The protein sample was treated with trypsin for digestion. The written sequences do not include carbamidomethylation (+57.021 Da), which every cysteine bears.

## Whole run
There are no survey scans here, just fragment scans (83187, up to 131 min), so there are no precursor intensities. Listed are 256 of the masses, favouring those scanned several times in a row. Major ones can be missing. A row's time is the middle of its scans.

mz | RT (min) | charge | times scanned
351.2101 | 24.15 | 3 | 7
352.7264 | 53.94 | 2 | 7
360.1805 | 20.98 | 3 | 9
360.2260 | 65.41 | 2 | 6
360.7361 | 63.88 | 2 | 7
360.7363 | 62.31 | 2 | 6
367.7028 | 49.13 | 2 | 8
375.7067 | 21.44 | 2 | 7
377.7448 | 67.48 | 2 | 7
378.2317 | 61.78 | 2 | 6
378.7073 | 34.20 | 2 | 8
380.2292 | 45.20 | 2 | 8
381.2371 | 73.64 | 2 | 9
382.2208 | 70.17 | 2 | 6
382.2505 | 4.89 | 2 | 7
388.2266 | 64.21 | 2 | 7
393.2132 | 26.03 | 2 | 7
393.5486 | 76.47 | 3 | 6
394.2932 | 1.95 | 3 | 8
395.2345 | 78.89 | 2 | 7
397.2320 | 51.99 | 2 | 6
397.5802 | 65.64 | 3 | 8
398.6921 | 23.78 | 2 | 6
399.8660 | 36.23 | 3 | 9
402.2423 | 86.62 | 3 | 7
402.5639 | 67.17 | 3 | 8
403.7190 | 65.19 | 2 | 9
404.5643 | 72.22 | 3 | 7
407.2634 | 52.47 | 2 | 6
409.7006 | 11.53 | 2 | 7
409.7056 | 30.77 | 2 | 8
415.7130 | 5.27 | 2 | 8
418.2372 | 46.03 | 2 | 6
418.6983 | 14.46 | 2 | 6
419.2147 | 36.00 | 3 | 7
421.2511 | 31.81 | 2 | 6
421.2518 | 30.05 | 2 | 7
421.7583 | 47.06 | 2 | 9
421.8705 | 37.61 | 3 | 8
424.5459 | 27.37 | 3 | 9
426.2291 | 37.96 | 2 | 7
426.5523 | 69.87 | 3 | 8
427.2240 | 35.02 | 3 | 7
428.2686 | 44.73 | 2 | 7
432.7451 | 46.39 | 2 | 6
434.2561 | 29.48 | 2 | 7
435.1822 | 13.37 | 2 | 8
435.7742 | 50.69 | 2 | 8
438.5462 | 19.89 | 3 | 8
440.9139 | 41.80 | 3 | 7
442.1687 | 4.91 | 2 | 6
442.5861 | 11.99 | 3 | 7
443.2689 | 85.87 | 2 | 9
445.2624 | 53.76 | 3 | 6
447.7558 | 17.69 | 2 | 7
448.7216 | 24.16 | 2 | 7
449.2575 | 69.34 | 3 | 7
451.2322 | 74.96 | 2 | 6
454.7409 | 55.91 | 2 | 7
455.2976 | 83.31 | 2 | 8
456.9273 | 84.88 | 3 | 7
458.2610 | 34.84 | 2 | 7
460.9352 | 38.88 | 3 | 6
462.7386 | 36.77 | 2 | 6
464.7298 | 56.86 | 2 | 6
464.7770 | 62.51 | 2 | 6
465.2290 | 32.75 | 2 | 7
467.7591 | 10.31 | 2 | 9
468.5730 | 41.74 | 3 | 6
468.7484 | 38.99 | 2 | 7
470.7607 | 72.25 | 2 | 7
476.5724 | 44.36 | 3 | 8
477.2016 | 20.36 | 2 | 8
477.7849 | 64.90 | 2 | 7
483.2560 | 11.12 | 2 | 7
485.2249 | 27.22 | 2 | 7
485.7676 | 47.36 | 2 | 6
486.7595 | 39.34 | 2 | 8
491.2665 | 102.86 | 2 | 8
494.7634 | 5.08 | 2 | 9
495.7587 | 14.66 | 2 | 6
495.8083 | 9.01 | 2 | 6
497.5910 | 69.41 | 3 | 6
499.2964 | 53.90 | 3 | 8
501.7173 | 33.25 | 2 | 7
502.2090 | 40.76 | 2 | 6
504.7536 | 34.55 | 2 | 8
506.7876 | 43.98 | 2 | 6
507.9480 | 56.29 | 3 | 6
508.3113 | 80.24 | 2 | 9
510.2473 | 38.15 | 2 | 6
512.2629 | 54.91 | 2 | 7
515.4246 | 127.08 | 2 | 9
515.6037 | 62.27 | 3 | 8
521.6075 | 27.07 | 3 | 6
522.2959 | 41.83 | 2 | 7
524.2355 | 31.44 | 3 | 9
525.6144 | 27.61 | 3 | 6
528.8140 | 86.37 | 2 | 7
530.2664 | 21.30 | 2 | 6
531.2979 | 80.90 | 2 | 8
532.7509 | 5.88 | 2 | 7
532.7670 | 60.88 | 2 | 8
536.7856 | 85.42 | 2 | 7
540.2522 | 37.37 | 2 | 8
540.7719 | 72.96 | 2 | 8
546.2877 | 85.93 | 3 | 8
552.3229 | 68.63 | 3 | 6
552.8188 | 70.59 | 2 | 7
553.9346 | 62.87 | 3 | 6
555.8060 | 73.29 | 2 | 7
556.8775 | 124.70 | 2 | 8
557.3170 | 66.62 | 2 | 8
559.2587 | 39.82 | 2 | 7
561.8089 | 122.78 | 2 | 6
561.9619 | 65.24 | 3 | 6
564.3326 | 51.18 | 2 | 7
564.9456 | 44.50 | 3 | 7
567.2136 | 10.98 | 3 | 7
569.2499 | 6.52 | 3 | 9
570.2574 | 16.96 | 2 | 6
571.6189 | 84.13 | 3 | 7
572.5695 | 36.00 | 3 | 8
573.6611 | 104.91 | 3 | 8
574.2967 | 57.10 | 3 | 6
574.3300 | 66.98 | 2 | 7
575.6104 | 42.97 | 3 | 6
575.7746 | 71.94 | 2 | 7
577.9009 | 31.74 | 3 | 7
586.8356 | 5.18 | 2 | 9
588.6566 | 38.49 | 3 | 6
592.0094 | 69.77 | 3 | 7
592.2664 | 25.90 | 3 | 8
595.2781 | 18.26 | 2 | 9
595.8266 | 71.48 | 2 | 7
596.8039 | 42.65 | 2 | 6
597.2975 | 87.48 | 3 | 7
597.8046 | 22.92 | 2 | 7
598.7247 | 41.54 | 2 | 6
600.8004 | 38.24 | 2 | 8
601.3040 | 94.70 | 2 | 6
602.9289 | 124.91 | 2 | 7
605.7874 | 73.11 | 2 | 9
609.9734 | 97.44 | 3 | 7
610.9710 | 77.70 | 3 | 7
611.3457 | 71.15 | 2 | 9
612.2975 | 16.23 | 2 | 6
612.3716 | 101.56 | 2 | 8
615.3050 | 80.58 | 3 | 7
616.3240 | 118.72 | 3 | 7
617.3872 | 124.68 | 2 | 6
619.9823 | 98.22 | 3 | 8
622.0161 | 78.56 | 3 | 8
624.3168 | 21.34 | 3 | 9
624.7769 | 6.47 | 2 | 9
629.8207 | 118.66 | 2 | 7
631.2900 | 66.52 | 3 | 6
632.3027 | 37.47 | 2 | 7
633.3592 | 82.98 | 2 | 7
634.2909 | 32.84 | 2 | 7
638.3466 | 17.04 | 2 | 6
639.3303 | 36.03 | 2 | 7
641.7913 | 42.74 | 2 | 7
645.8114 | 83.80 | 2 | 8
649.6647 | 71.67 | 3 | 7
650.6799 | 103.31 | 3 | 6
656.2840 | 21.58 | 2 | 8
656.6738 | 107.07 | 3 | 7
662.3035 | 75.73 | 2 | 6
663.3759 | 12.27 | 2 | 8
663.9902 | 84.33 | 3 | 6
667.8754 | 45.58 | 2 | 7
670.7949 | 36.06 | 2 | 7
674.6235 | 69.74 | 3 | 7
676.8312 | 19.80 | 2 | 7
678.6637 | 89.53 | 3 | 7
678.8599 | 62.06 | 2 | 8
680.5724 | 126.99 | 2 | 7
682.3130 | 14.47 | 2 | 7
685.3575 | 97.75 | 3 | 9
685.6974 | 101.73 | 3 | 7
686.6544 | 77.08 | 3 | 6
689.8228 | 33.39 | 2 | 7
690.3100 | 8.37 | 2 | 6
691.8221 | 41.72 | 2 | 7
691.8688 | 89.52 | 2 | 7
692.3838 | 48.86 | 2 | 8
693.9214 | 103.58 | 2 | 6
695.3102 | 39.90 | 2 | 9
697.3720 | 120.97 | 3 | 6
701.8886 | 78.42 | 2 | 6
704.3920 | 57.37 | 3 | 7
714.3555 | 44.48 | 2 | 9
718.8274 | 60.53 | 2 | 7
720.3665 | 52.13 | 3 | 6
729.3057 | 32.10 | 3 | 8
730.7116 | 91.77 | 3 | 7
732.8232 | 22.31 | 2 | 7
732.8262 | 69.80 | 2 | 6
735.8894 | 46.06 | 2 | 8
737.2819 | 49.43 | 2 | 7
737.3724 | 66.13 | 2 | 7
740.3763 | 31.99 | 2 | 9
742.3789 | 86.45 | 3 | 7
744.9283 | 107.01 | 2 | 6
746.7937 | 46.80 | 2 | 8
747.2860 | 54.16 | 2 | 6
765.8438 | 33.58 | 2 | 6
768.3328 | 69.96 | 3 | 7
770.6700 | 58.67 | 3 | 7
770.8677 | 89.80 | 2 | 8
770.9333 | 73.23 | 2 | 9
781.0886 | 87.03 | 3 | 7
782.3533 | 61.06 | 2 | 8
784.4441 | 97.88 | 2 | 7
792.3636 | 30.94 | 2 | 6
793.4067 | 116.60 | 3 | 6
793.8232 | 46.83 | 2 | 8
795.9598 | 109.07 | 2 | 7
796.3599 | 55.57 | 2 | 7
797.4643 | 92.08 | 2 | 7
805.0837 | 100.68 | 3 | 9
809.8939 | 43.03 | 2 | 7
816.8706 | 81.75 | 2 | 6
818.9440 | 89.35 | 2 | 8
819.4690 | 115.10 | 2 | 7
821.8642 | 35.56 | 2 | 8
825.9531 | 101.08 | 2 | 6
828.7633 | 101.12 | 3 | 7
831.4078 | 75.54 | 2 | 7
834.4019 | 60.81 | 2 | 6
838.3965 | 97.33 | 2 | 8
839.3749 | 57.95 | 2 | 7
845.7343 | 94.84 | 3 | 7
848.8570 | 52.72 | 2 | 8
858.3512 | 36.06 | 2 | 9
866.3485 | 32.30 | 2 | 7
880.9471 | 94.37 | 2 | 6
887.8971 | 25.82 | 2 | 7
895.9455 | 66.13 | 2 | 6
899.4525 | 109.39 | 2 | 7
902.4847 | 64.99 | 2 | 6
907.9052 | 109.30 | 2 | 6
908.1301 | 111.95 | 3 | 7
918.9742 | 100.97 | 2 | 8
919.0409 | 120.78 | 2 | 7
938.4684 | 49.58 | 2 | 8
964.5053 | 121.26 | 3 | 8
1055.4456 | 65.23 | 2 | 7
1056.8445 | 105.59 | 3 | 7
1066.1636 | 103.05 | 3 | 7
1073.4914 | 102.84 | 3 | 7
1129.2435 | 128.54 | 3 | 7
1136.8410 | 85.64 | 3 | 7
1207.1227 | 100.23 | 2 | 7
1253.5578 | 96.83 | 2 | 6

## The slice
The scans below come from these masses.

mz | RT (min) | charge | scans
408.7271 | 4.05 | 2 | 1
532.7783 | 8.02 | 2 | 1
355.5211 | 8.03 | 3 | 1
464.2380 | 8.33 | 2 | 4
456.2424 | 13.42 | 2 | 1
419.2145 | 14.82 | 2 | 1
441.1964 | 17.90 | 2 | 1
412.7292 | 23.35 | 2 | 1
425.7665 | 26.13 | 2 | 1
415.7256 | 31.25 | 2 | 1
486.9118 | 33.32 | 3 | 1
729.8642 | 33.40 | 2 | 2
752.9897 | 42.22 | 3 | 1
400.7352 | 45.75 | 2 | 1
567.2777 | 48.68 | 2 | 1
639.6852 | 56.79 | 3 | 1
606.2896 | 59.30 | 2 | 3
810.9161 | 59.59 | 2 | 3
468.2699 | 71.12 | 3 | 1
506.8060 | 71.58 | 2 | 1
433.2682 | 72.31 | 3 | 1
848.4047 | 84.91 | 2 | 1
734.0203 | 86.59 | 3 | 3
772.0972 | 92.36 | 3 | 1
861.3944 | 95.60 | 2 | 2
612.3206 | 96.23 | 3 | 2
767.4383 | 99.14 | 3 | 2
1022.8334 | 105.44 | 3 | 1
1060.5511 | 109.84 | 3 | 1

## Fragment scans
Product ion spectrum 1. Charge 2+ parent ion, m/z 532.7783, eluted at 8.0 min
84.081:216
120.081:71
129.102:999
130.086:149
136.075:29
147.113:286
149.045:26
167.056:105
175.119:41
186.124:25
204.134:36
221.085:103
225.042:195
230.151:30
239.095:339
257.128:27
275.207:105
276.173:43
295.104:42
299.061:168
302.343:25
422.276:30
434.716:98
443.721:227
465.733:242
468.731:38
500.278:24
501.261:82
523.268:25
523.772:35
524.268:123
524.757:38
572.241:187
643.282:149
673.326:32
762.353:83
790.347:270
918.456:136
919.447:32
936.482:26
Interpretation: RDANDAFKK, good, 95%
Peak labels:
84.081:216 immonium K-NH3
120.081:71 immonium F
129.102:999 y1-H2O
130.086:149 y1-NH3
136.075:29 ?
147.113:286 y1
149.045:26 ?
167.056:105 ?
175.119:41 ?
186.124:25 ?
204.134:36 ?
221.085:103 ?
225.042:195 ?
230.151:30 ?
239.095:339 ?
257.128:27 ?
275.207:105 y2
276.173:43 ?
295.104:42 ?
299.061:168 ?
302.343:25 ?
422.276:30 y3
434.716:98 ?
443.721:227 ?
465.733:242 ?
468.731:38 ?
500.278:24 ?
501.261:82 ?
523.268:25 ?
523.772:35 precursor-H2O²⁺
524.268:123 precursor-NH3²⁺
524.757:38 ?
572.241:187 b5
643.282:149 b6
673.326:32 ?
762.353:83 a7
790.347:270 b7
918.456:136 ?
919.447:32 ?
936.482:26 ?

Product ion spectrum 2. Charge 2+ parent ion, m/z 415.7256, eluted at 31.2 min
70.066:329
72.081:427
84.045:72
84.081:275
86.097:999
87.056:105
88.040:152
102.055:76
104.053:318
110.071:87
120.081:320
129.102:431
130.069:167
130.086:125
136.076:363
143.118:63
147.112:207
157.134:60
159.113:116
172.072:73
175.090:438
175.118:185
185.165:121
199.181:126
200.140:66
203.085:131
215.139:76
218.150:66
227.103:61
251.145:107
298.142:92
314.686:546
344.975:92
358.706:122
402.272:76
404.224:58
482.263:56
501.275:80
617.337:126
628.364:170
Interpretation: MAPVGVEK, fair, 70%
Peak labels:
70.066:329 immonium P
72.081:427 immonium V
84.045:72 immonium E-H2O
84.081:275 immonium K-NH3
86.097:999 ?
87.056:105 ?
88.040:152 ?
102.055:76 immonium E
104.053:318 immonium M
110.071:87 ?
120.081:320 ?
129.102:431 y1-H2O
130.069:167 ?
130.086:125 y1-NH3
136.076:363 ?
143.118:63 ?
147.112:207 y1
157.134:60 ?
159.113:116 ?
172.072:73 ?
175.090:438 a2
175.118:185 ?
185.165:121 ?
199.181:126 ?
200.140:66 ?
203.085:131 b2
215.139:76 ?
218.150:66 ?
227.103:61 ?
251.145:107 ?
298.142:92 ?
314.686:546 y6²⁺
344.975:92 ?
358.706:122 ?
402.272:76 ?
404.224:58 ?
482.263:56 internal PVGVE
501.275:80 ?
617.337:126 ?
628.364:170 y6

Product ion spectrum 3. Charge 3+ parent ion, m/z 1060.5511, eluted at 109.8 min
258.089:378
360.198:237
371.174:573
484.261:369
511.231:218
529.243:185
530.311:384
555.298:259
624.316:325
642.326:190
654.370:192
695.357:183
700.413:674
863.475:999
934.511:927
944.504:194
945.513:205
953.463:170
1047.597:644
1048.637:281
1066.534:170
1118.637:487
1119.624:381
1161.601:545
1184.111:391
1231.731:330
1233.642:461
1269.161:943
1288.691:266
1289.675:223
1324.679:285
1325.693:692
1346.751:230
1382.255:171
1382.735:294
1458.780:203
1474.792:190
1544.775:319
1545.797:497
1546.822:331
Interpretation: GTPCLIAVEQDYTGKAQDLALAYGLGIGGAR selected as M+1, firm, 99%
Peak labels:
258.089:378 internal PC
360.198:237 y4
371.174:573 internal PCL
484.261:369 internal PCLI
511.231:218 b5-H2O
529.243:185 b5
530.311:384 y6
555.298:259 internal PCLIA
624.316:325 b6-H2O
642.326:190 b6
654.370:192 internal PCLIAV
695.357:183 b7-H2O
700.413:674 y8
863.475:999 y9
934.511:927 y10
944.504:194 ?
945.513:205 ?
953.463:170 ?
1047.597:644 y11
1048.637:281 ?
1066.534:170 b20²⁺
1118.637:487 y12
1119.624:381 ?
1161.601:545 ?
1184.111:391 y23²⁺
1231.731:330 y13
1233.642:461 y24²⁺
1269.161:943 y25²⁺
1288.691:266 ?
1289.675:223 ?
1324.679:285 ?
1325.693:692 y26²⁺
1346.751:230 y14
1382.255:171 y27²⁺
1382.735:294 ?
1458.780:203 ?
1474.792:190 y15
1544.775:319 ?
1545.797:497 ?
1546.822:331 ?

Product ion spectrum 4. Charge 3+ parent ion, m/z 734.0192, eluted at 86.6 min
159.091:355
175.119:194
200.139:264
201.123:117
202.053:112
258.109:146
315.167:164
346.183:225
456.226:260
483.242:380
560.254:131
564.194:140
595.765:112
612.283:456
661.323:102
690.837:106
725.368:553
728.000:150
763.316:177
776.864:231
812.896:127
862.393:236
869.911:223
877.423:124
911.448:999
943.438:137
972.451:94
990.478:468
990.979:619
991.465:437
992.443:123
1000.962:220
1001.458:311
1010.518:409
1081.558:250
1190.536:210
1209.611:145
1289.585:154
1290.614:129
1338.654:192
Interpretation: AKDFDDAVEQAVWLEHGNR, firm, 99%
Peak labels:
159.091:355 immonium W
175.119:194 y1
200.139:264 b2
201.123:117 ?
202.053:112 ?
258.109:146 internal EQ
315.167:164 b3
346.183:225 y3
456.226:260 y7²⁺
483.242:380 y4
560.254:131 b10²⁺
564.194:140 ?
595.765:112 b11²⁺
612.283:456 y5
661.323:102 y11-NH3²⁺
690.837:106 ?
725.368:553 y6
728.000:150 ?
763.316:177 b7
776.864:231 ?
812.896:127 ?
862.393:236 b8
869.911:223 y15²⁺
877.423:124 ?
911.448:999 y7
943.438:137 y16²⁺
972.451:94 ?
990.478:468 ?
990.979:619 ?
991.465:437 ?
992.443:123 y17-NH3²⁺
1000.962:220 y17²⁺
1001.458:311 y17²⁺ iso1
1010.518:409 y8
1081.558:250 y9
1190.536:210 b11
1209.611:145 y10
1289.585:154 b12
1290.614:129 ?
1338.654:192 y11

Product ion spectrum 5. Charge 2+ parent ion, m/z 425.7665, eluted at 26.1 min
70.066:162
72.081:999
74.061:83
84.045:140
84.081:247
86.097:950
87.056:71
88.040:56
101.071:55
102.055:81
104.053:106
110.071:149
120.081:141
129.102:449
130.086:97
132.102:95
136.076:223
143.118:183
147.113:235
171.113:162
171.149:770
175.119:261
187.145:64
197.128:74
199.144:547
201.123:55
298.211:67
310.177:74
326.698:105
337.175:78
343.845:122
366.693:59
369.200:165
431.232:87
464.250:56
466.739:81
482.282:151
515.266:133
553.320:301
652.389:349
Interpretation: VVVALGHR, firm, 98%
Peak labels:
70.066:162 ?
72.081:999 immonium V
74.061:83 ?
84.045:140 ?
84.081:247 ?
86.097:950 immonium L/I
87.056:71 ?
88.040:56 ?
101.071:55 ?
102.055:81 ?
104.053:106 ?
110.071:149 immonium H
120.081:141 ?
129.102:449 ?
130.086:97 ?
132.102:95 ?
136.076:223 ?
143.118:183 internal VA-CO
147.113:235 ?
171.113:162 internal VA
171.149:770 a2
175.119:261 y1
187.145:64 ?
197.128:74 ?
199.144:547 b2
201.123:55 ?
298.211:67 b3
310.177:74 ?
326.698:105 y6²⁺
337.175:78 ?
343.845:122 ?
366.693:59 ?
369.200:165 y3
431.232:87 ?
464.250:56 ?
466.739:81 ?
482.282:151 y4
515.266:133 ?
553.320:301 y5
652.389:349 y6

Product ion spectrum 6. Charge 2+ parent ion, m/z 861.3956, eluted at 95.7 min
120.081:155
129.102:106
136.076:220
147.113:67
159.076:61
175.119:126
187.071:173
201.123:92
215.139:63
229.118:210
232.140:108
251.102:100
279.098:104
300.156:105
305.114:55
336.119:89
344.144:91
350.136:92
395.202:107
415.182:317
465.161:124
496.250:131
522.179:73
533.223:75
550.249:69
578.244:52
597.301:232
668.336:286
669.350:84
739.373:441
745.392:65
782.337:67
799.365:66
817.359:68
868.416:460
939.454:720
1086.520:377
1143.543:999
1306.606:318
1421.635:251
Interpretation: ADIDYGFAEADTTFGK selected as M+1, firm, 99%
Peak labels:
120.081:155 immonium F
129.102:106 y1-H2O
136.076:220 immonium Y
147.113:67 y1
159.076:61 a2
175.119:126 ?
187.071:173 b2
201.123:92 ?
215.139:63 ?
229.118:210 ?
232.140:108 ?
251.102:100 ?
279.098:104 internal DY
300.156:105 b3
305.114:55 ?
336.119:89 ?
344.144:91 ?
350.136:92 ?
395.202:107 ?
415.182:317 b4
465.161:124 ?
496.250:131 ?
522.179:73 ?
533.223:75 ?
550.249:69 ?
578.244:52 b5
597.301:232 ?
668.336:286 y6
669.350:84 ?
739.373:441 y7
745.392:65 ?
782.337:67 b7
799.365:66 ?
817.359:68 ?
868.416:460 y8
939.454:720 y9
1086.520:377 y10
1143.543:999 y11
1306.606:318 y12
1421.635:251 y13

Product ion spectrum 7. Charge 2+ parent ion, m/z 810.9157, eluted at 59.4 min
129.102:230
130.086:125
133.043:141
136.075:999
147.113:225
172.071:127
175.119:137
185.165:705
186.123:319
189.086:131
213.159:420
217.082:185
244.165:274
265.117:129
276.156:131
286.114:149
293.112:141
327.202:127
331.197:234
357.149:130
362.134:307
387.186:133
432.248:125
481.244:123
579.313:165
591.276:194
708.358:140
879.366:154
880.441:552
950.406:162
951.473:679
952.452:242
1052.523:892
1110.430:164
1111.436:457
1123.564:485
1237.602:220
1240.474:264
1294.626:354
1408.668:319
Interpretation: VLNGNATAATEFTSPK, firm, 99%
Peak labels:
129.102:230 y1-H2O
130.086:125 y1-NH3
133.043:141 ?
136.075:999 ?
147.113:225 y1
172.071:127 internal NG
175.119:137 ?
185.165:705 a2
186.123:319 ?
189.086:131 internal TS
213.159:420 b2
217.082:185 ?
244.165:274 y2
265.117:129 ?
276.156:131 ?
286.114:149 internal NGN
293.112:141 ?
327.202:127 b3
331.197:234 y3
357.149:130 internal NGNA
362.134:307 ?
387.186:133 ?
432.248:125 y4
481.244:123 b5-NH3
579.313:165 y5
591.276:194 ?
708.358:140 y6
879.366:154 ?
880.441:552 y8
950.406:162 ?
951.473:679 y9
952.452:242 ?
1052.523:892 y10
1110.430:164 ?
1111.436:457 ?
1123.564:485 y11
1237.602:220 y12
1240.474:264 ?
1294.626:354 y13
1408.668:319 y14

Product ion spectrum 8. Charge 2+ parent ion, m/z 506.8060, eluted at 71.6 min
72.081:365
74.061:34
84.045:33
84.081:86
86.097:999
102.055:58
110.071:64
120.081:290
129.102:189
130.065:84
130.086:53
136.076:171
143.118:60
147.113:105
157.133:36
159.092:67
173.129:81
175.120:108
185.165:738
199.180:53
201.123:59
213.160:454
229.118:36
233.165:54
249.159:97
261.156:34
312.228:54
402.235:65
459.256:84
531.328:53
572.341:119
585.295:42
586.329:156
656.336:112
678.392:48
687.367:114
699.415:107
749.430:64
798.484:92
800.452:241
Interpretation: VILDLGPASK, firm, 99%
Peak labels:
72.081:365 immonium V
74.061:34 ?
84.045:33 ?
84.081:86 immonium K-NH3
86.097:999 immonium L/I
102.055:58 ?
110.071:64 ?
120.081:290 ?
129.102:189 y1-H2O
130.065:84 ?
130.086:53 y1-NH3
136.076:171 ?
143.118:60 ?
147.113:105 y1
157.133:36 ?
159.092:67 ?
173.129:81 ?
175.120:108 ?
185.165:738 a2
199.180:53 ?
201.123:59 internal LD-CO
213.160:454 b2
229.118:36 internal LD
233.165:54 ?
249.159:97 ?
261.156:34 ?
312.228:54 ?
402.235:65 y4
459.256:84 y5
531.328:53 ?
572.341:119 y6
585.295:42 ?
586.329:156 ?
656.336:112 ?
678.392:48 ?
687.367:114 y7
699.415:107 ?
749.430:64 ?
798.484:92 ?
800.452:241 y8
Probable second peptide in the scan: VLVLGSGPIR (2+, m/z 505.82): y1 175.120, b3 312.228, y6 586.329, y7 699.415, y8 798.484

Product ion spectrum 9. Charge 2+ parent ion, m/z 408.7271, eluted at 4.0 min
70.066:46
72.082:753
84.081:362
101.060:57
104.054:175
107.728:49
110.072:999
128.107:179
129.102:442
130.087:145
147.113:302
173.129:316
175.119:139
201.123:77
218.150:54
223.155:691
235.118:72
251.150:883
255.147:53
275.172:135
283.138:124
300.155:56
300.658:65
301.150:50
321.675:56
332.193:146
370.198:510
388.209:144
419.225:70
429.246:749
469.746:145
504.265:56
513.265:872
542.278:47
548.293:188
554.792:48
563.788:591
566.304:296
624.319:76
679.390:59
Interpretation: HLHPGGAK, firm, 99%
Peak labels:
70.066:46 immonium P
72.082:753 ?
84.081:362 immonium K-NH3
101.060:57 ?
104.054:175 ?
107.728:49 ?
110.072:999 immonium H
128.107:179 ?
129.102:442 y1-H2O
130.087:145 y1-NH3
147.113:302 y1
173.129:316 ?
175.119:139 ?
201.123:77 y2-NH3
218.150:54 y2
223.155:691 a2
235.118:72 internal HP
251.150:883 b2
255.147:53 ?
275.172:135 y3
283.138:124 internal PGGA
300.155:56 b6²⁺
300.658:65 ?
301.150:50 ?
321.675:56 ?
332.193:146 y4
370.198:510 b3-H2O
388.209:144 b3
419.225:70 ?
429.246:749 y5
469.746:145 ?
504.265:56 ?
513.265:872 ?
542.278:47 b5
548.293:188 ?
554.792:48 ?
563.788:591 ?
566.304:296 y6
624.319:76 ?
679.390:59 y7

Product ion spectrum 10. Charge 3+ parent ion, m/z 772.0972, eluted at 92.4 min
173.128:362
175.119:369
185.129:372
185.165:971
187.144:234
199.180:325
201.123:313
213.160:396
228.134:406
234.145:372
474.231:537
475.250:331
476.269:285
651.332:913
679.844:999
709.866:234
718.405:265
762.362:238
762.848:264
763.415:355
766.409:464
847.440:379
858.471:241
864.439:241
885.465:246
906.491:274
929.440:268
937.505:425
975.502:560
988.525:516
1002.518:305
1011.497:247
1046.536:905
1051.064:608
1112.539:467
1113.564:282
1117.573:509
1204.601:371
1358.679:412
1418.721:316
Interpretation: not identified

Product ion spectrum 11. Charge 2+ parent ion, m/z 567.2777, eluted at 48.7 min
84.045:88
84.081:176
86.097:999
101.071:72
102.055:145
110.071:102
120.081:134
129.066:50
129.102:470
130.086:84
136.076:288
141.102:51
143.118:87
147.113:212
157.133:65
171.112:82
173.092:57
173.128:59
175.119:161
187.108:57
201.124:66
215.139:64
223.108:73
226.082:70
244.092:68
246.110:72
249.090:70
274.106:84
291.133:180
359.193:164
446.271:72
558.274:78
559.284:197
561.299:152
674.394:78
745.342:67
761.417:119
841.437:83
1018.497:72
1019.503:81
Interpretation: ENESLDSALR, firm, 99%
Peak labels:
84.045:88 immonium E-H2O
84.081:176 ?
86.097:999 immonium L/I
101.071:72 ?
102.055:145 a1
110.071:102 ?
120.081:134 ?
129.066:50 ?
129.102:470 ?
130.086:84 ?
136.076:288 ?
141.102:51 ?
143.118:87 ?
147.113:212 ?
157.133:65 ?
171.112:82 ?
173.092:57 ?
173.128:59 ?
175.119:161 y1
187.108:57 ?
201.124:66 ?
215.139:64 ?
223.108:73 ?
226.082:70 b2-H2O
244.092:68 b2
246.110:72 ?
249.090:70 ?
274.106:84 internal DSA
291.133:180 ?
359.193:164 ?
446.271:72 y4
558.274:78 precursor-H2O²⁺
559.284:197 ?
561.299:152 y5
674.394:78 ?
745.342:67 ?
761.417:119 y7
841.437:83 ?
1018.497:72 ?
1019.503:81 ?

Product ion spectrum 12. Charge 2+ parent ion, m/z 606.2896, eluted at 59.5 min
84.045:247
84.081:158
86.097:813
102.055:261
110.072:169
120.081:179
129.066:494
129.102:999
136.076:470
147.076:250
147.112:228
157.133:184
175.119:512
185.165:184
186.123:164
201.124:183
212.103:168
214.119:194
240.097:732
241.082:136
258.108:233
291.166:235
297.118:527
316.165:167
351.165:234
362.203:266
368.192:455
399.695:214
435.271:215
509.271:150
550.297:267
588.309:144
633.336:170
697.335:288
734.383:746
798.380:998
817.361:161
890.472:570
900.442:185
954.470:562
Interpretation: EQGVTM[+15.9949]DFIR, firm, 99%
Peak labels:
84.045:247 immonium E-H2O
84.081:158 ?
86.097:813 immonium L/I
102.055:261 a1
110.072:169 ?
120.081:179 immonium F
129.066:494 ?
129.102:999 ?
136.076:470 ?
147.076:250 ?
147.112:228 ?
157.133:184 ?
175.119:512 y1
185.165:184 ?
186.123:164 ?
201.124:183 internal VT
212.103:168 ?
214.119:194 ?
240.097:732 b2-H2O
241.082:136 b2-NH3
258.108:233 b2
291.166:235 ?
297.118:527 b3-H2O
316.165:167 ?
351.165:234 ?
362.203:266 ?
368.192:455 ?
399.695:214 y6²⁺
435.271:215 y3
509.271:150 ?
550.297:267 y4
588.309:144 ?
633.336:170 y5-CH4SO
697.335:288 y5
734.383:746 y6-CH4SO
798.380:998 y6
817.361:161 ?
890.472:570 y8-CH4SO
900.442:185 ?
954.470:562 y8

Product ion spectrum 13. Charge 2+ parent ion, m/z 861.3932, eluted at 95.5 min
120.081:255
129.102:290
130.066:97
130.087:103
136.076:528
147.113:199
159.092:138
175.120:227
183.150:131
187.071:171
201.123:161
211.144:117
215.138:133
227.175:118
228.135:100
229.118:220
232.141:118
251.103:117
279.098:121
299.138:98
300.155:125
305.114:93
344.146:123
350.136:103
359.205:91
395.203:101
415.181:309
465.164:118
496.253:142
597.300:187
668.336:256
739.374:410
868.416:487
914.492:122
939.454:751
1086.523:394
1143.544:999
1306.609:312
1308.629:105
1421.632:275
Interpretation: ADIDYGFAEADTTFGK selected as M+1, firm, 99%
Peak labels:
120.081:255 immonium F
129.102:290 y1-H2O
130.066:97 ?
130.087:103 y1-NH3
136.076:528 immonium Y
147.113:199 y1
159.092:138 ?
175.120:227 ?
183.150:131 ?
187.071:171 b2
201.123:161 ?
211.144:117 ?
215.138:133 ?
227.175:118 ?
228.135:100 ?
229.118:220 ?
232.141:118 ?
251.103:117 ?
279.098:121 ?
299.138:98 ?
300.155:125 b3
305.114:93 ?
344.146:123 internal DID
350.136:103 ?
359.205:91 ?
395.203:101 ?
415.181:309 b4
465.164:118 ?
496.253:142 ?
597.300:187 ?
668.336:256 y6
739.374:410 y7
868.416:487 y8
914.492:122 ?
939.454:751 y9
1086.523:394 y10
1143.544:999 y11
1306.609:312 y12
1308.629:105 ?
1421.632:275 y13

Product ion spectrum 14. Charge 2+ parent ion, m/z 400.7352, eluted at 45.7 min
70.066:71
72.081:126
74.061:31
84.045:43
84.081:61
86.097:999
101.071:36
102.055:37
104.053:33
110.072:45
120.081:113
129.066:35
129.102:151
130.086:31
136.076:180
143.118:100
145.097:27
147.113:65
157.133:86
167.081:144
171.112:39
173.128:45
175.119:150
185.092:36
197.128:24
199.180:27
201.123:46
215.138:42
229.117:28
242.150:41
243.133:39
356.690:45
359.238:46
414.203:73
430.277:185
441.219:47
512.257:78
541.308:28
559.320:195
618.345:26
Interpretation: AGLEAALR, fair, 80%
Peak labels:
70.066:71 ?
72.081:126 ?
74.061:31 ?
84.045:43 immonium E-H2O
84.081:61 ?
86.097:999 immonium L/I
101.071:36 a2
102.055:37 immonium E
104.053:33 ?
110.072:45 ?
120.081:113 ?
129.066:35 b2
129.102:151 ?
130.086:31 ?
136.076:180 ?
143.118:100 internal GL-CO
145.097:27 ?
147.113:65 ?
157.133:86 ?
167.081:144 ?
171.112:39 internal GL
173.128:45 ?
175.119:150 y1
185.092:36 ?
197.128:24 ?
199.180:27 ?
201.123:46 ?
215.138:42 internal LE-CO
229.117:28 ?
242.150:41 b3
243.133:39 internal LE
356.690:45 ?
359.238:46 y3
414.203:73 ?
430.277:185 y4
441.219:47 ?
512.257:78 ?
541.308:28 y5-H2O
559.320:195 y5
618.345:26 ?

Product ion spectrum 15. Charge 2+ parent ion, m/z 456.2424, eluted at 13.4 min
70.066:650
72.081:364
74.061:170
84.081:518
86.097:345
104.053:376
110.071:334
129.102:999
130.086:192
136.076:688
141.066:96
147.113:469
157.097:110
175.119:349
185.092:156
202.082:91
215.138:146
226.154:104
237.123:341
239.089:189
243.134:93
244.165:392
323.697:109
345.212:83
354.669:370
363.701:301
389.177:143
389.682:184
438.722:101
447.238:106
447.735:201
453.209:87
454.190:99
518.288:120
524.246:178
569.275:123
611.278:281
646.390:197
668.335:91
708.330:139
Interpretation: ANHMITPK, firm, 99%
Peak labels:
70.066:650 immonium P
72.081:364 ?
74.061:170 immonium T
84.081:518 immonium K-NH3
86.097:345 immonium L/I
104.053:376 immonium M
110.071:334 immonium H
129.102:999 y1-H2O
130.086:192 y1-NH3
136.076:688 ?
141.066:96 ?
147.113:469 y1
157.097:110 ?
175.119:349 ?
185.092:156 ?
202.082:91 ?
215.138:146 ?
226.154:104 y2-H2O
237.123:341 ?
239.089:189 ?
243.134:93 ?
244.165:392 y2
323.697:109 ?
345.212:83 y3
354.669:370 ?
363.701:301 y6²⁺
389.177:143 ?
389.682:184 ?
438.722:101 ?
447.238:106 precursor-H2O²⁺
447.735:201 precursor-NH3²⁺
453.209:87 ?
454.190:99 b4
518.288:120 ?
524.246:178 ?
569.275:123 ?
611.278:281 ?
646.390:197 ?
668.335:91 ?
708.330:139 ?

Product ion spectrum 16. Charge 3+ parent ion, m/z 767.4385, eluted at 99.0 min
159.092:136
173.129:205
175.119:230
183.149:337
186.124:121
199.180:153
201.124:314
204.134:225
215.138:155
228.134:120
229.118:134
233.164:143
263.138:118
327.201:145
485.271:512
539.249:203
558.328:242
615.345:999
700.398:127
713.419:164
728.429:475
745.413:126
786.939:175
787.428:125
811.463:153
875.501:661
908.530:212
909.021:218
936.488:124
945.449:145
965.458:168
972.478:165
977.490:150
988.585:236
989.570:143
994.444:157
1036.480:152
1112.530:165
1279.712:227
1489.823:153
Interpretation: AGIKDPTKPIGSFLFLGPTGVGK, good, 90%
Peak labels:
159.092:136 ?
173.129:205 ?
175.119:230 ?
183.149:337 ?
186.124:121 y2-H2O
199.180:153 ?
201.124:314 ?
204.134:225 y2
215.138:155 ?
228.134:120 ?
229.118:134 ?
233.164:143 ?
263.138:118 ?
327.201:145 internal PTK
485.271:512 b5
539.249:203 ?
558.328:242 y6
615.345:999 y7
700.398:127 ?
713.419:164 b14²⁺
728.429:475 y8
745.413:126 y15²⁺
786.939:175 b15²⁺
787.428:125 ?
811.463:153 b8
875.501:661 y9
908.530:212 b9
909.021:218 ?
936.488:124 ?
945.449:145 ?
965.458:168 ?
972.478:165 ?
977.490:150 ?
988.585:236 y10
989.570:143 ?
994.444:157 ?
1036.480:152 ?
1112.530:165 ?
1279.712:227 y13
1489.823:153 y15

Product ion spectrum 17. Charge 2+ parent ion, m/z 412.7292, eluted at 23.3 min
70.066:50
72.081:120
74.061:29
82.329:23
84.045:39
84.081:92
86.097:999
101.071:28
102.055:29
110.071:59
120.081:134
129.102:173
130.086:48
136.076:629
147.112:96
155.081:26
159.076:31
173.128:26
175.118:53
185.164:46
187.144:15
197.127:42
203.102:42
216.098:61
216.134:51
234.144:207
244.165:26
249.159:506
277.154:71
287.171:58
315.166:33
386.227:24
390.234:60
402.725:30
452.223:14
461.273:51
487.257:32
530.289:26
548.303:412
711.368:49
Interpretation: LYSAGVSK, firm, 99%
Peak labels:
70.066:50 ?
72.081:120 immonium V
74.061:29 ?
82.329:23 ?
84.045:39 ?
84.081:92 immonium K-NH3
86.097:999 immonium L/I
101.071:28 ?
102.055:29 ?
110.071:59 ?
120.081:134 ?
129.102:173 y1-H2O
130.086:48 y1-NH3
136.076:629 immonium Y
147.112:96 y1
155.081:26 ?
159.076:31 internal SA
173.128:26 ?
175.118:53 ?
185.164:46 ?
187.144:15 ?
197.127:42 ?
203.102:42 ?
216.098:61 internal SAG
216.134:51 y2-H2O
234.144:207 y2
244.165:26 ?
249.159:506 a2
277.154:71 b2
287.171:58 ?
315.166:33 internal SAGV
386.227:24 ?
390.234:60 y4
402.725:30 ?
452.223:14 ?
461.273:51 y5
487.257:32 ?
530.289:26 y6-H2O
548.303:412 y6
711.368:49 y7

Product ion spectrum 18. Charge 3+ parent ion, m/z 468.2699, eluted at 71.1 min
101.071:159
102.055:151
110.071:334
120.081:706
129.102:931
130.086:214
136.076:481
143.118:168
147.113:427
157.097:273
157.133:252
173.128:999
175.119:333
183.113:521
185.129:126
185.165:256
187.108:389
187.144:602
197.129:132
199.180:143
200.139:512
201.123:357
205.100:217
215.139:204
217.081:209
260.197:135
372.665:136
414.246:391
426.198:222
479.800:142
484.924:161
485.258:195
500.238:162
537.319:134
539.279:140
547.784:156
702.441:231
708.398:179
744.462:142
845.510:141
Interpretation: unidentified

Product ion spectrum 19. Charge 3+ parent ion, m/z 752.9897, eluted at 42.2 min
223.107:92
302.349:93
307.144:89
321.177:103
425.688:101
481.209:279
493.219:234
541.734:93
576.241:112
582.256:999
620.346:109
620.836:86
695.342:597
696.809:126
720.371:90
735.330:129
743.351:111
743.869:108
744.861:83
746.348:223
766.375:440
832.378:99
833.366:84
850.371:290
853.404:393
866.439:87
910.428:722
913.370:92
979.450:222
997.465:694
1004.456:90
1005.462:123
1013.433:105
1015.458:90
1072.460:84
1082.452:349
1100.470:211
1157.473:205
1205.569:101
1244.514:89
Interpretation: PYTHTYSYSCSGSAITCSSK, firm, 99%
Peak labels:
223.107:92 ?
302.349:93 ?
307.144:89 ?
321.177:103 y3
425.688:101 b7²⁺
481.209:279 y4
493.219:234 ?
541.734:93 b9-H2O²⁺
576.241:112 ?
582.256:999 y5
620.346:109 ?
620.836:86 ?
695.342:597 y6
696.809:126 ?
720.371:90 ?
735.330:129 ?
743.351:111 ?
743.869:108 ?
744.861:83 ?
746.348:223 ?
766.375:440 y7
832.378:99 b7-H2O
833.366:84 ?
850.371:290 b7
853.404:393 y8
866.439:87 ?
910.428:722 y9
913.370:92 ?
979.450:222 y10-H2O
997.465:694 y10
1004.456:90 ?
1005.462:123 ?
1013.433:105 b8
1015.458:90 ?
1072.460:84 ?
1082.452:349 b9-H2O
1100.470:211 b9
1157.473:205 y11
1205.569:101 ?
1244.514:89 y12

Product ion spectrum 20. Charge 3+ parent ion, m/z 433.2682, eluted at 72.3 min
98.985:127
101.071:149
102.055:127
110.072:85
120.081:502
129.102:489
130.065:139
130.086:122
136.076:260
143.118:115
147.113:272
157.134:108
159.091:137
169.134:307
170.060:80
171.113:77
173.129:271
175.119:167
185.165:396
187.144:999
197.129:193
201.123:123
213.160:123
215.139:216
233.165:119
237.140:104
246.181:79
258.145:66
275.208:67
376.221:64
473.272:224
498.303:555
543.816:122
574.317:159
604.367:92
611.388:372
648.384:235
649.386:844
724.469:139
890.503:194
Interpretation: RLIDILTPTQK, firm, 99%
Peak labels:
98.985:127 ?
101.071:149 immonium Q
102.055:127 ?
110.072:85 ?
120.081:502 ?
129.102:489 y1-H2O
130.065:139 ?
130.086:122 y1-NH3
136.076:260 ?
143.118:115 ?
147.113:272 y1
157.134:108 ?
159.091:137 ?
169.134:307 ?
170.060:80 ?
171.113:77 ?
173.129:271 ?
175.119:167 ?
185.165:396 ?
187.144:999 ?
197.129:193 ?
201.123:123 ?
213.160:123 ?
215.139:216 ?
233.165:119 ?
237.140:104 y4²⁺
246.181:79 ?
258.145:66 y2-NH3
275.208:67 ?
376.221:64 y3
473.272:224 y4
498.303:555 b4
543.816:122 ?
574.317:159 y5
604.367:92 ?
611.388:372 b5
648.384:235 ?
649.386:844 ?
724.469:139 b6
890.503:194 ?

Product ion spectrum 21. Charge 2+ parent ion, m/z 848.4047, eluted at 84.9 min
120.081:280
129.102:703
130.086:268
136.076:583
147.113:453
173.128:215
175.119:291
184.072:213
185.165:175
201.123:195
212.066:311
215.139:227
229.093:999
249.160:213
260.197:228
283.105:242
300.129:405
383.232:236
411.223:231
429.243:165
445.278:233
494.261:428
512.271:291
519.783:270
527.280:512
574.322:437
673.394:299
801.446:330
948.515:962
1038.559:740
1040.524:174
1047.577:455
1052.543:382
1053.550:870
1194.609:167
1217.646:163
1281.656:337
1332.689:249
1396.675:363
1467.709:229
Interpretation: NNADSM[+15.9949]VFQVENALK, firm, 99%
Peak labels:
120.081:280 immonium F
129.102:703 y1-H2O
130.086:268 y1-NH3
136.076:583 ?
147.113:453 y1
173.128:215 ?
175.119:291 ?
184.072:213 ?
185.165:175 ?
201.123:195 ?
212.066:311 b2-NH3
215.139:227 ?
229.093:999 b2
249.160:213 ?
260.197:228 y2
283.105:242 b3-NH3
300.129:405 b3
383.232:236 ?
411.223:231 ?
429.243:165 ?
445.278:233 y4
494.261:428 ?
512.271:291 ?
519.783:270 ?
527.280:512 ?
574.322:437 y5
673.394:299 y6
801.446:330 y7
948.515:962 y8
1038.559:740 ?
1040.524:174 ?
1047.577:455 y9
1052.543:382 ?
1053.550:870 ?
1194.609:167 y10
1217.646:163 y11-CH4SO
1281.656:337 y11
1332.689:249 ?
1396.675:363 y12
1467.709:229 y13

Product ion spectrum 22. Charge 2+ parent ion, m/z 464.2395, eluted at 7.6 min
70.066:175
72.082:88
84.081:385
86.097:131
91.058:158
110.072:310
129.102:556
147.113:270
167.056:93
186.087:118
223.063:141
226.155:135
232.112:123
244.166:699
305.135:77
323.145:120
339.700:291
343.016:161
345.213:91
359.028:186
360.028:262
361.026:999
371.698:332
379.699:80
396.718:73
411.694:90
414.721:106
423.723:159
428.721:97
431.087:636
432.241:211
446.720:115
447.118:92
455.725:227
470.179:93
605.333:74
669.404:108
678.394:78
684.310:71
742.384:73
Compared with scan 15, the neutral mass is about 15.99 Da heavier. Shared peaks include scan 15's y1, y2 and y3. Shifted by that mass, divided by the ion's charge: scan 15's b4 to 470.179, y6²⁺ to 371.698.
Interpretation: ANHM[+15.9949]ITPK, firm, 99%
Peak labels:
70.066:175 immonium P
72.082:88 ?
84.081:385 immonium K-NH3
86.097:131 immonium L/I
91.058:158 ?
110.072:310 immonium H
129.102:556 y1-H2O
147.113:270 y1
167.056:93 ?
186.087:118 b2
223.063:141 ?
226.155:135 y2-H2O
232.112:123 ?
244.166:699 y2
305.135:77 b3-H2O
323.145:120 b3
339.700:291 y6-CH4SO²⁺
343.016:161 ?
345.213:91 y3
359.028:186 ?
360.028:262 ?
361.026:999 ?
371.698:332 y6²⁺
379.699:80 ?
396.718:73 y7-CH4SO²⁺
411.694:90 ?
414.721:106 ?
423.723:159 ?
428.721:97 y7²⁺
431.087:636 ?
432.241:211 precursor-CH4SO²⁺
446.720:115 ?
447.118:92 ?
455.725:227 precursor-NH3²⁺
470.179:93 b4
605.333:74 y5
669.404:108 ?
678.394:78 y6-CH4SO
684.310:71 b6
742.384:73 y6

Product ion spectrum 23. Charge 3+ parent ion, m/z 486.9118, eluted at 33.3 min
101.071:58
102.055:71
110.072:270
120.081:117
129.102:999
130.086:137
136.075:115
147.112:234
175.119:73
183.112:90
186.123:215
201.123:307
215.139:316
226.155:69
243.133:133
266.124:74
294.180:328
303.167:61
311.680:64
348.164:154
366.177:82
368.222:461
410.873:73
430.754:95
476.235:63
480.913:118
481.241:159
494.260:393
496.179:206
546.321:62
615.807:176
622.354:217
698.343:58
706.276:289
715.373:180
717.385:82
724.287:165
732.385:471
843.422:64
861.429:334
Interpretation: EVHQDDIKAEFK, firm, 99%
Peak labels:
101.071:58 immonium Q
102.055:71 a1
110.072:270 immonium H
120.081:117 immonium F
129.102:999 y1-H2O
130.086:137 y1-NH3
136.075:115 ?
147.112:234 y1
175.119:73 ?
183.112:90 ?
186.123:215 ?
201.123:307 a2
215.139:316 ?
226.155:69 ?
243.133:133 ?
266.124:74 internal HQ
294.180:328 y2
303.167:61 y5-NH3²⁺
311.680:64 y5²⁺
348.164:154 b3-H2O
366.177:82 b3
368.222:461 y6²⁺
410.873:73 y10³⁺
430.754:95 ?
476.235:63 ?
480.913:118 ?
481.241:159 ?
494.260:393 y4
496.179:206 internal HQDD
546.321:62 ?
615.807:176 y10²⁺
622.354:217 y5
698.343:58 ?
706.276:289 b6-H2O
715.373:180 ?
717.385:82 ?
724.287:165 b6
732.385:471 ?
843.422:64 ?
861.429:334 ?

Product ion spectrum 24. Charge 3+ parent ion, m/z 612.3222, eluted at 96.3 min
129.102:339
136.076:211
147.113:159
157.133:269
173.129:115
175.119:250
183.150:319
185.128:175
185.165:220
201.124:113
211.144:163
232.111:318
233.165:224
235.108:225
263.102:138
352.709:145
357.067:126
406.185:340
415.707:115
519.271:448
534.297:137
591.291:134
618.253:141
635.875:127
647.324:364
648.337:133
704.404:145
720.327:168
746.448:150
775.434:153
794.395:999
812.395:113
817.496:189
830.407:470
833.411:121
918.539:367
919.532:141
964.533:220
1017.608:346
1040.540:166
Interpretation: VLKDAGMDPIFQLACR selected as M+1, good, 90%
Peak labels:
129.102:339 ?
136.076:211 ?
147.113:159 ?
157.133:269 ?
173.129:115 ?
175.119:250 y1
183.150:319 ?
185.128:175 ?
185.165:220 a2
201.124:113 ?
211.144:163 ?
232.111:318 ?
233.165:224 ?
235.108:225 ?
263.102:138 ?
352.709:145 ?
357.067:126 ?
406.185:340 y3
415.707:115 b8²⁺
519.271:448 y4
534.297:137 ?
591.291:134 ?
618.253:141 ?
635.875:127 ?
647.324:364 y5
648.337:133 ?
704.404:145 ?
720.327:168 ?
746.448:150 ?
775.434:153 ?
794.395:999 y6
812.395:113 b8-H2O
817.496:189 ?
830.407:470 b8
833.411:121 ?
918.539:367 ?
919.532:141 ?
964.533:220 ?
1017.608:346 ?
1040.540:166 b10

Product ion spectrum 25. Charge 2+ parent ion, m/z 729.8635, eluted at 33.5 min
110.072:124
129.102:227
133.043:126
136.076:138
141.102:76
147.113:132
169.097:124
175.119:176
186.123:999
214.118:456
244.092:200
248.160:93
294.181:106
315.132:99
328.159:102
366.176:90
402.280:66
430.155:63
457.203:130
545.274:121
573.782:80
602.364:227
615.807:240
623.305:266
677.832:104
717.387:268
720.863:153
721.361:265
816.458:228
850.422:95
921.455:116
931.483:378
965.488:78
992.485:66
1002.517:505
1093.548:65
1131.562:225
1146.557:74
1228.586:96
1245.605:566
The same neutral mass as scan 23, in a different charge state and at about the same time. Shared peaks include scan 23's b3, y1, y2 and y10²⁺.
Interpretation: EVHQDDIKAEFK, good, 90%
Peak labels:
110.072:124 immonium H
129.102:227 y1-H2O
133.043:126 ?
136.076:138 ?
141.102:76 ?
147.113:132 y1
169.097:124 ?
175.119:176 ?
186.123:999 ?
214.118:456 ?
244.092:200 ?
248.160:93 ?
294.181:106 y2
315.132:99 ?
328.159:102 ?
366.176:90 b3
402.280:66 ?
430.155:63 ?
457.203:130 ?
545.274:121 ?
573.782:80 ?
602.364:227 ?
615.807:240 y10²⁺
623.305:266 ?
677.832:104 ?
717.387:268 ?
720.863:153 precursor-H2O²⁺
721.361:265 precursor-H2O²⁺ iso1
816.458:228 ?
850.422:95 ?
921.455:116 ?
931.483:378 ?
965.488:78 ?
992.485:66 ?
1002.517:505 ?
1093.548:65 y9
1131.562:225 ?
1146.557:74 ?
1228.586:96 ?
1245.605:566 ?

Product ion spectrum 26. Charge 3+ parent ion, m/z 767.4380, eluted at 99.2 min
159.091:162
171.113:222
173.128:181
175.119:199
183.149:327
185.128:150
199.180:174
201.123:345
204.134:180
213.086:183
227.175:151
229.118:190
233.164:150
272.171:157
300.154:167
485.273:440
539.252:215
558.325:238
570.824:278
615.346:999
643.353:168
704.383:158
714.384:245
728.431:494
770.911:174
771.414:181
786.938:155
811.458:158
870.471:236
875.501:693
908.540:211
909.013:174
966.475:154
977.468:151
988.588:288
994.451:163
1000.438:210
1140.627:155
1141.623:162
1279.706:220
The same precursor as scan 16 and at about the same time. Shared peaks include that scan's b15²⁺, y2, y6, y7, y8, y9, y10 and y13.
Interpretation: AGIKDPTKPIGSFLFLGPTGVGK, good, 90%
Peak labels:
159.091:162 ?
171.113:222 internal GI
173.128:181 ?
175.119:199 ?
183.149:327 ?
185.128:150 ?
199.180:174 ?
201.123:345 ?
204.134:180 y2
213.086:183 internal DP
227.175:151 ?
229.118:190 ?
233.164:150 ?
272.171:157 ?
300.154:167 ?
485.273:440 b5
539.252:215 ?
558.325:238 y6
570.824:278 ?
615.346:999 y7
643.353:168 ?
704.383:158 ?
714.384:245 ?
728.431:494 y8
770.911:174 ?
771.414:181 ?
786.938:155 b15²⁺
811.458:158 b8
870.471:236 ?
875.501:693 y9
908.540:211 ?
909.013:174 ?
966.475:154 ?
977.468:151 ?
988.588:288 y10
994.451:163 ?
1000.438:210 ?
1140.627:155 ?
1141.623:162 ?
1279.706:220 y13

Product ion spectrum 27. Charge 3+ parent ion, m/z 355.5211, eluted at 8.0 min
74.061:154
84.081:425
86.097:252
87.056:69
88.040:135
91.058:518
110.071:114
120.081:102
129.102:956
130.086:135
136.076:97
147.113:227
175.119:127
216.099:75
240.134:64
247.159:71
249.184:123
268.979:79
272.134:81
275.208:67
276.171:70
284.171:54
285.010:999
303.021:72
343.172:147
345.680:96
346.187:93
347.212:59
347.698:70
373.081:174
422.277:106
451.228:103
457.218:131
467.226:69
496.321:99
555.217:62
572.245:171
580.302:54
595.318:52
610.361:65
The same neutral mass as scan 1, at another charge and at about the same time. The peaks in common include scan 1's b5, y1, y2 and y3.
Interpretation: RDANDAFKK, firm, 99%
Peak labels:
74.061:154 y1²⁺
84.081:425 immonium K-NH3
86.097:252 ?
87.056:69 immonium N
88.040:135 immonium D
91.058:518 ?
110.071:114 ?
120.081:102 immonium F
129.102:956 y1-H2O
130.086:135 y1-NH3
136.076:97 ?
147.113:227 y1
175.119:127 ?
216.099:75 ?
240.134:64 ?
247.159:71 y4²⁺
249.184:123 ?
268.979:79 ?
272.134:81 b2
275.208:67 y2
276.171:70 ?
284.171:54 ?
285.010:999 ?
303.021:72 ?
343.172:147 b3
345.680:96 ?
346.187:93 ?
347.212:59 ?
347.698:70 ?
373.081:174 ?
422.277:106 y3
451.228:103 ?
457.218:131 b4
467.226:69 ?
496.321:99 ?
555.217:62 b5-NH3
572.245:171 b5
580.302:54 ?
595.318:52 ?
610.361:65 ?

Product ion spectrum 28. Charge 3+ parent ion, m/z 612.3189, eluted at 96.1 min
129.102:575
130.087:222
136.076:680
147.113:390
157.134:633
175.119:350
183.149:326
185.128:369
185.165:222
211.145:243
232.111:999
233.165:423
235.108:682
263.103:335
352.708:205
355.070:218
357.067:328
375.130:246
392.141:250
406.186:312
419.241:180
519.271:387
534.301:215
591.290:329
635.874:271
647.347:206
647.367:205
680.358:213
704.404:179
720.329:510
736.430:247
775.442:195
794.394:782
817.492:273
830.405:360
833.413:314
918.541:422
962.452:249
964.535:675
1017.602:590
Interpretation: VLKDAGMDPIFQLACR selected as M+1, good, 90%
Peak labels:
129.102:575 ?
130.087:222 ?
136.076:680 ?
147.113:390 ?
157.134:633 ?
175.119:350 y1
183.149:326 ?
185.128:369 ?
185.165:222 a2
211.145:243 ?
232.111:999 ?
233.165:423 ?
235.108:682 ?
263.103:335 ?
352.708:205 ?
355.070:218 ?
357.067:328 ?
375.130:246 ?
392.141:250 ?
406.186:312 y3
419.241:180 ?
519.271:387 y4
534.301:215 ?
591.290:329 ?
635.874:271 ?
647.347:206 ?
647.367:205 ?
680.358:213 ?
704.404:179 ?
720.329:510 ?
736.430:247 ?
775.442:195 ?
794.394:782 y6
817.492:273 ?
830.405:360 b8
833.413:314 ?
918.541:422 ?
962.452:249 ?
964.535:675 ?
1017.602:590 ?

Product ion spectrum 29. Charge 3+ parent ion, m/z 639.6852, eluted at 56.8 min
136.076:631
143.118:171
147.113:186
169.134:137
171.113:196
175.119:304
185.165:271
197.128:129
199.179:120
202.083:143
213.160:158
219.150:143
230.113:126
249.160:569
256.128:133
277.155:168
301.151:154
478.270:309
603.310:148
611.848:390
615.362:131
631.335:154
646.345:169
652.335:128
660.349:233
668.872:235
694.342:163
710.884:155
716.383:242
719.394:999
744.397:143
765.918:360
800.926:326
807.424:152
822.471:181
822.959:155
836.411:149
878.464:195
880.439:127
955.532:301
Interpretation: SSVIVKENETLDSALRR, good, 90%
Peak labels:
136.076:631 ?
143.118:171 ?
147.113:186 ?
169.134:137 ?
171.113:196 ?
175.119:304 y1
185.165:271 ?
197.128:129 ?
199.179:120 ?
202.083:143 ?
213.160:158 ?
219.150:143 ?
230.113:126 ?
249.160:569 ?
256.128:133 b3-H2O
277.155:168 ?
301.151:154 ?
478.270:309 ?
603.310:148 ?
611.848:390 ?
615.362:131 ?
631.335:154 ?
646.345:169 ?
652.335:128 y11²⁺
660.349:233 ?
668.872:235 ?
694.342:163 ?
710.884:155 ?
716.383:242 y12²⁺
719.394:999 ?
744.397:143 ?
765.918:360 y13²⁺
800.926:326 ?
807.424:152 ?
822.471:181 ?
822.959:155 ?
836.411:149 ?
878.464:195 ?
880.439:127 ?
955.532:301 ?

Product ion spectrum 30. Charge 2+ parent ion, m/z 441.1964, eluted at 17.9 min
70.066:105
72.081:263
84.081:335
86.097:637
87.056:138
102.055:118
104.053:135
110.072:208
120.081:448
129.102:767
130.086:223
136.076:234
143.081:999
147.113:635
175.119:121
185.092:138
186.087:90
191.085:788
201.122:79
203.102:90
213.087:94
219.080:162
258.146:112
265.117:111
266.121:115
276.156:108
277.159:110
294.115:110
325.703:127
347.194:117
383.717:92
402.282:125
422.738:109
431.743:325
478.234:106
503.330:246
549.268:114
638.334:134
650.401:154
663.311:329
Interpretation: SMNAMAEK, firm, 99%
Peak labels:
70.066:105 ?
72.081:263 ?
84.081:335 immonium K-NH3
86.097:637 ?
87.056:138 immonium N
102.055:118 immonium E
104.053:135 immonium M
110.072:208 ?
120.081:448 ?
129.102:767 y1-H2O
130.086:223 y1-NH3
136.076:234 ?
143.081:999 ?
147.113:635 y1
175.119:121 ?
185.092:138 ?
186.087:90 ?
191.085:788 a2
201.122:79 ?
203.102:90 ?
213.087:94 ?
219.080:162 b2
258.146:112 y2-H2O
265.117:111 ?
266.121:115 ?
276.156:108 y2
277.159:110 ?
294.115:110 ?
325.703:127 ?
347.194:117 y3
383.717:92 ?
402.282:125 ?
422.738:109 ?
431.743:325 ?
478.234:106 y4
503.330:246 ?
549.268:114 y5
638.334:134 ?
650.401:154 ?
663.311:329 y6

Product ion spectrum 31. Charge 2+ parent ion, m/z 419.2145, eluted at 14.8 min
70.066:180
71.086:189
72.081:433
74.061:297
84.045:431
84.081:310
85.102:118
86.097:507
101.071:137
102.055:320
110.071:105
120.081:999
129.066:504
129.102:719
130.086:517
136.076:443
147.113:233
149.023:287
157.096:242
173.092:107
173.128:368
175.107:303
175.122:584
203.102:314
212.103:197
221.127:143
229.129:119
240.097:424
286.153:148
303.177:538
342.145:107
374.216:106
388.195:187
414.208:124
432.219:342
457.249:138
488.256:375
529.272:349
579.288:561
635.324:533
Interpretation: TTFNQAR, fair, 80%
Peak labels:
70.066:180 ?
71.086:189 ?
72.081:433 ?
74.061:297 a1
84.045:431 immonium Q-NH3
84.081:310 ?
85.102:118 ?
86.097:507 ?
101.071:137 immonium Q
102.055:320 ?
110.071:105 ?
120.081:999 immonium F
129.066:504 ?
129.102:719 ?
130.086:517 ?
136.076:443 ?
147.113:233 ?
149.023:287 ?
157.096:242 ?
173.092:107 ?
173.128:368 ?
175.107:303 a2
175.122:584 ?
203.102:314 b2
212.103:197 ?
221.127:143 ?
229.129:119 y2-NH3
240.097:424 ?
286.153:148 ?
303.177:538 ?
342.145:107 ?
374.216:106 y3
388.195:187 ?
414.208:124 ?
432.219:342 ?
457.249:138 ?
488.256:375 y4
529.272:349 ?
579.288:561 ?
635.324:533 y5

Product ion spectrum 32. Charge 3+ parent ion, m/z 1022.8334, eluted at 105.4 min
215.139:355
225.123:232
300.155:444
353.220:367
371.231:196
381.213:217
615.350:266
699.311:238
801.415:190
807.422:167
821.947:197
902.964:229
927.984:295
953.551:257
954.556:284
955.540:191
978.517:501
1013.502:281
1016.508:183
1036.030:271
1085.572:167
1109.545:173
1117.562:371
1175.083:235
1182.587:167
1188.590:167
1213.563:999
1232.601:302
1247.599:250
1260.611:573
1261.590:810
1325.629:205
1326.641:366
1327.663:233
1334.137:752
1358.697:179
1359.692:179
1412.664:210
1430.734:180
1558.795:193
Interpretation: ELGVFGNDYDTPDGTGVRDYIHVVDLAK selected as M+1, good, 90%
Peak labels:
215.139:355 a2
225.123:232 b2-H2O
300.155:444 b3
353.220:367 ?
371.231:196 ?
381.213:217 b4-H2O
615.350:266 ?
699.311:238 ?
801.415:190 ?
807.422:167 ?
821.947:197 y15²⁺
902.964:229 ?
927.984:295 y17²⁺
953.551:257 ?
954.556:284 ?
955.540:191 ?
978.517:501 y18²⁺
1013.502:281 ?
1016.508:183 precursor-H2O³⁺
1036.030:271 y19²⁺
1085.572:167 ?
1109.545:173 ?
1117.562:371 y20²⁺
1175.083:235 y21²⁺
1182.587:167 ?
1188.590:167 ?
1213.563:999 ?
1232.601:302 ?
1247.599:250 ?
1260.611:573 y23²⁺
1261.590:810 ?
1325.629:205 y24-NH3²⁺
1326.641:366 ?
1327.663:233 ?
1334.137:752 y24²⁺
1358.697:179 ?
1359.692:179 ?
1412.664:210 ?
1430.734:180 ?
1558.795:193 ?

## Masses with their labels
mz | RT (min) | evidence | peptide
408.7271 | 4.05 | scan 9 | HLHPGGAK
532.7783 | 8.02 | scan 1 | RDANDAFKK
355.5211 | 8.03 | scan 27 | RDANDAFKK
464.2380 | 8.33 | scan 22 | ANHM[+15.9949]ITPK
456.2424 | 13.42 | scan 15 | ANHMITPK
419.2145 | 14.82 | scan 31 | TTFNQAR (uncertain)
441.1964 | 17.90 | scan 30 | SMNAMAEK
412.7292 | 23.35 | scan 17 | LYSAGVSK
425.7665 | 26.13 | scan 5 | VVVALGHR
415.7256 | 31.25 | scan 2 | MAPVGVEK (uncertain)
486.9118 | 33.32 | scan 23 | EVHQDDIKAEFK
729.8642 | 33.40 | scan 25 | EVHQDDIKAEFK
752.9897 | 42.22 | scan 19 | PYTHTYSYSCSGSAITCSSK
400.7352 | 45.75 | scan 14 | AGLEAALR (uncertain)
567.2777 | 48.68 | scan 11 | ENESLDSALR
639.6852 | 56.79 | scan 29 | SSVIVKENETLDSALRR
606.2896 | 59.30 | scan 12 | EQGVTM[+15.9949]DFIR
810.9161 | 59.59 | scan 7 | VLNGNATAATEFTSPK
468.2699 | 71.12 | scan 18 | unknown
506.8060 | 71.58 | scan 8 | VILDLGPASK
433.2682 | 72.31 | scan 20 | RLIDILTPTQK
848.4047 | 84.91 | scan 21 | NNADSM[+15.9949]VFQVENALK
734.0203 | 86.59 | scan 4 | AKDFDDAVEQAVWLEHGNR
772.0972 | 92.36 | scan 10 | unknown
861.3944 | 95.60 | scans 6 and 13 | ADIDYGFAEADTTFGK selected as M+1
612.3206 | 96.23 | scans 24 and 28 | VLKDAGMDPIFQLACR selected as M+1
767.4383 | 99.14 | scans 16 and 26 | AGIKDPTKPIGSFLFLGPTGVGK
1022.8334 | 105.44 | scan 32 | ELGVFGNDYDTPDGTGVRDYIHVVDLAK selected as M+1
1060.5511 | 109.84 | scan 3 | GTPCLIAVEQDYTGKAQDLALAYGLGIGGAR selected as M+1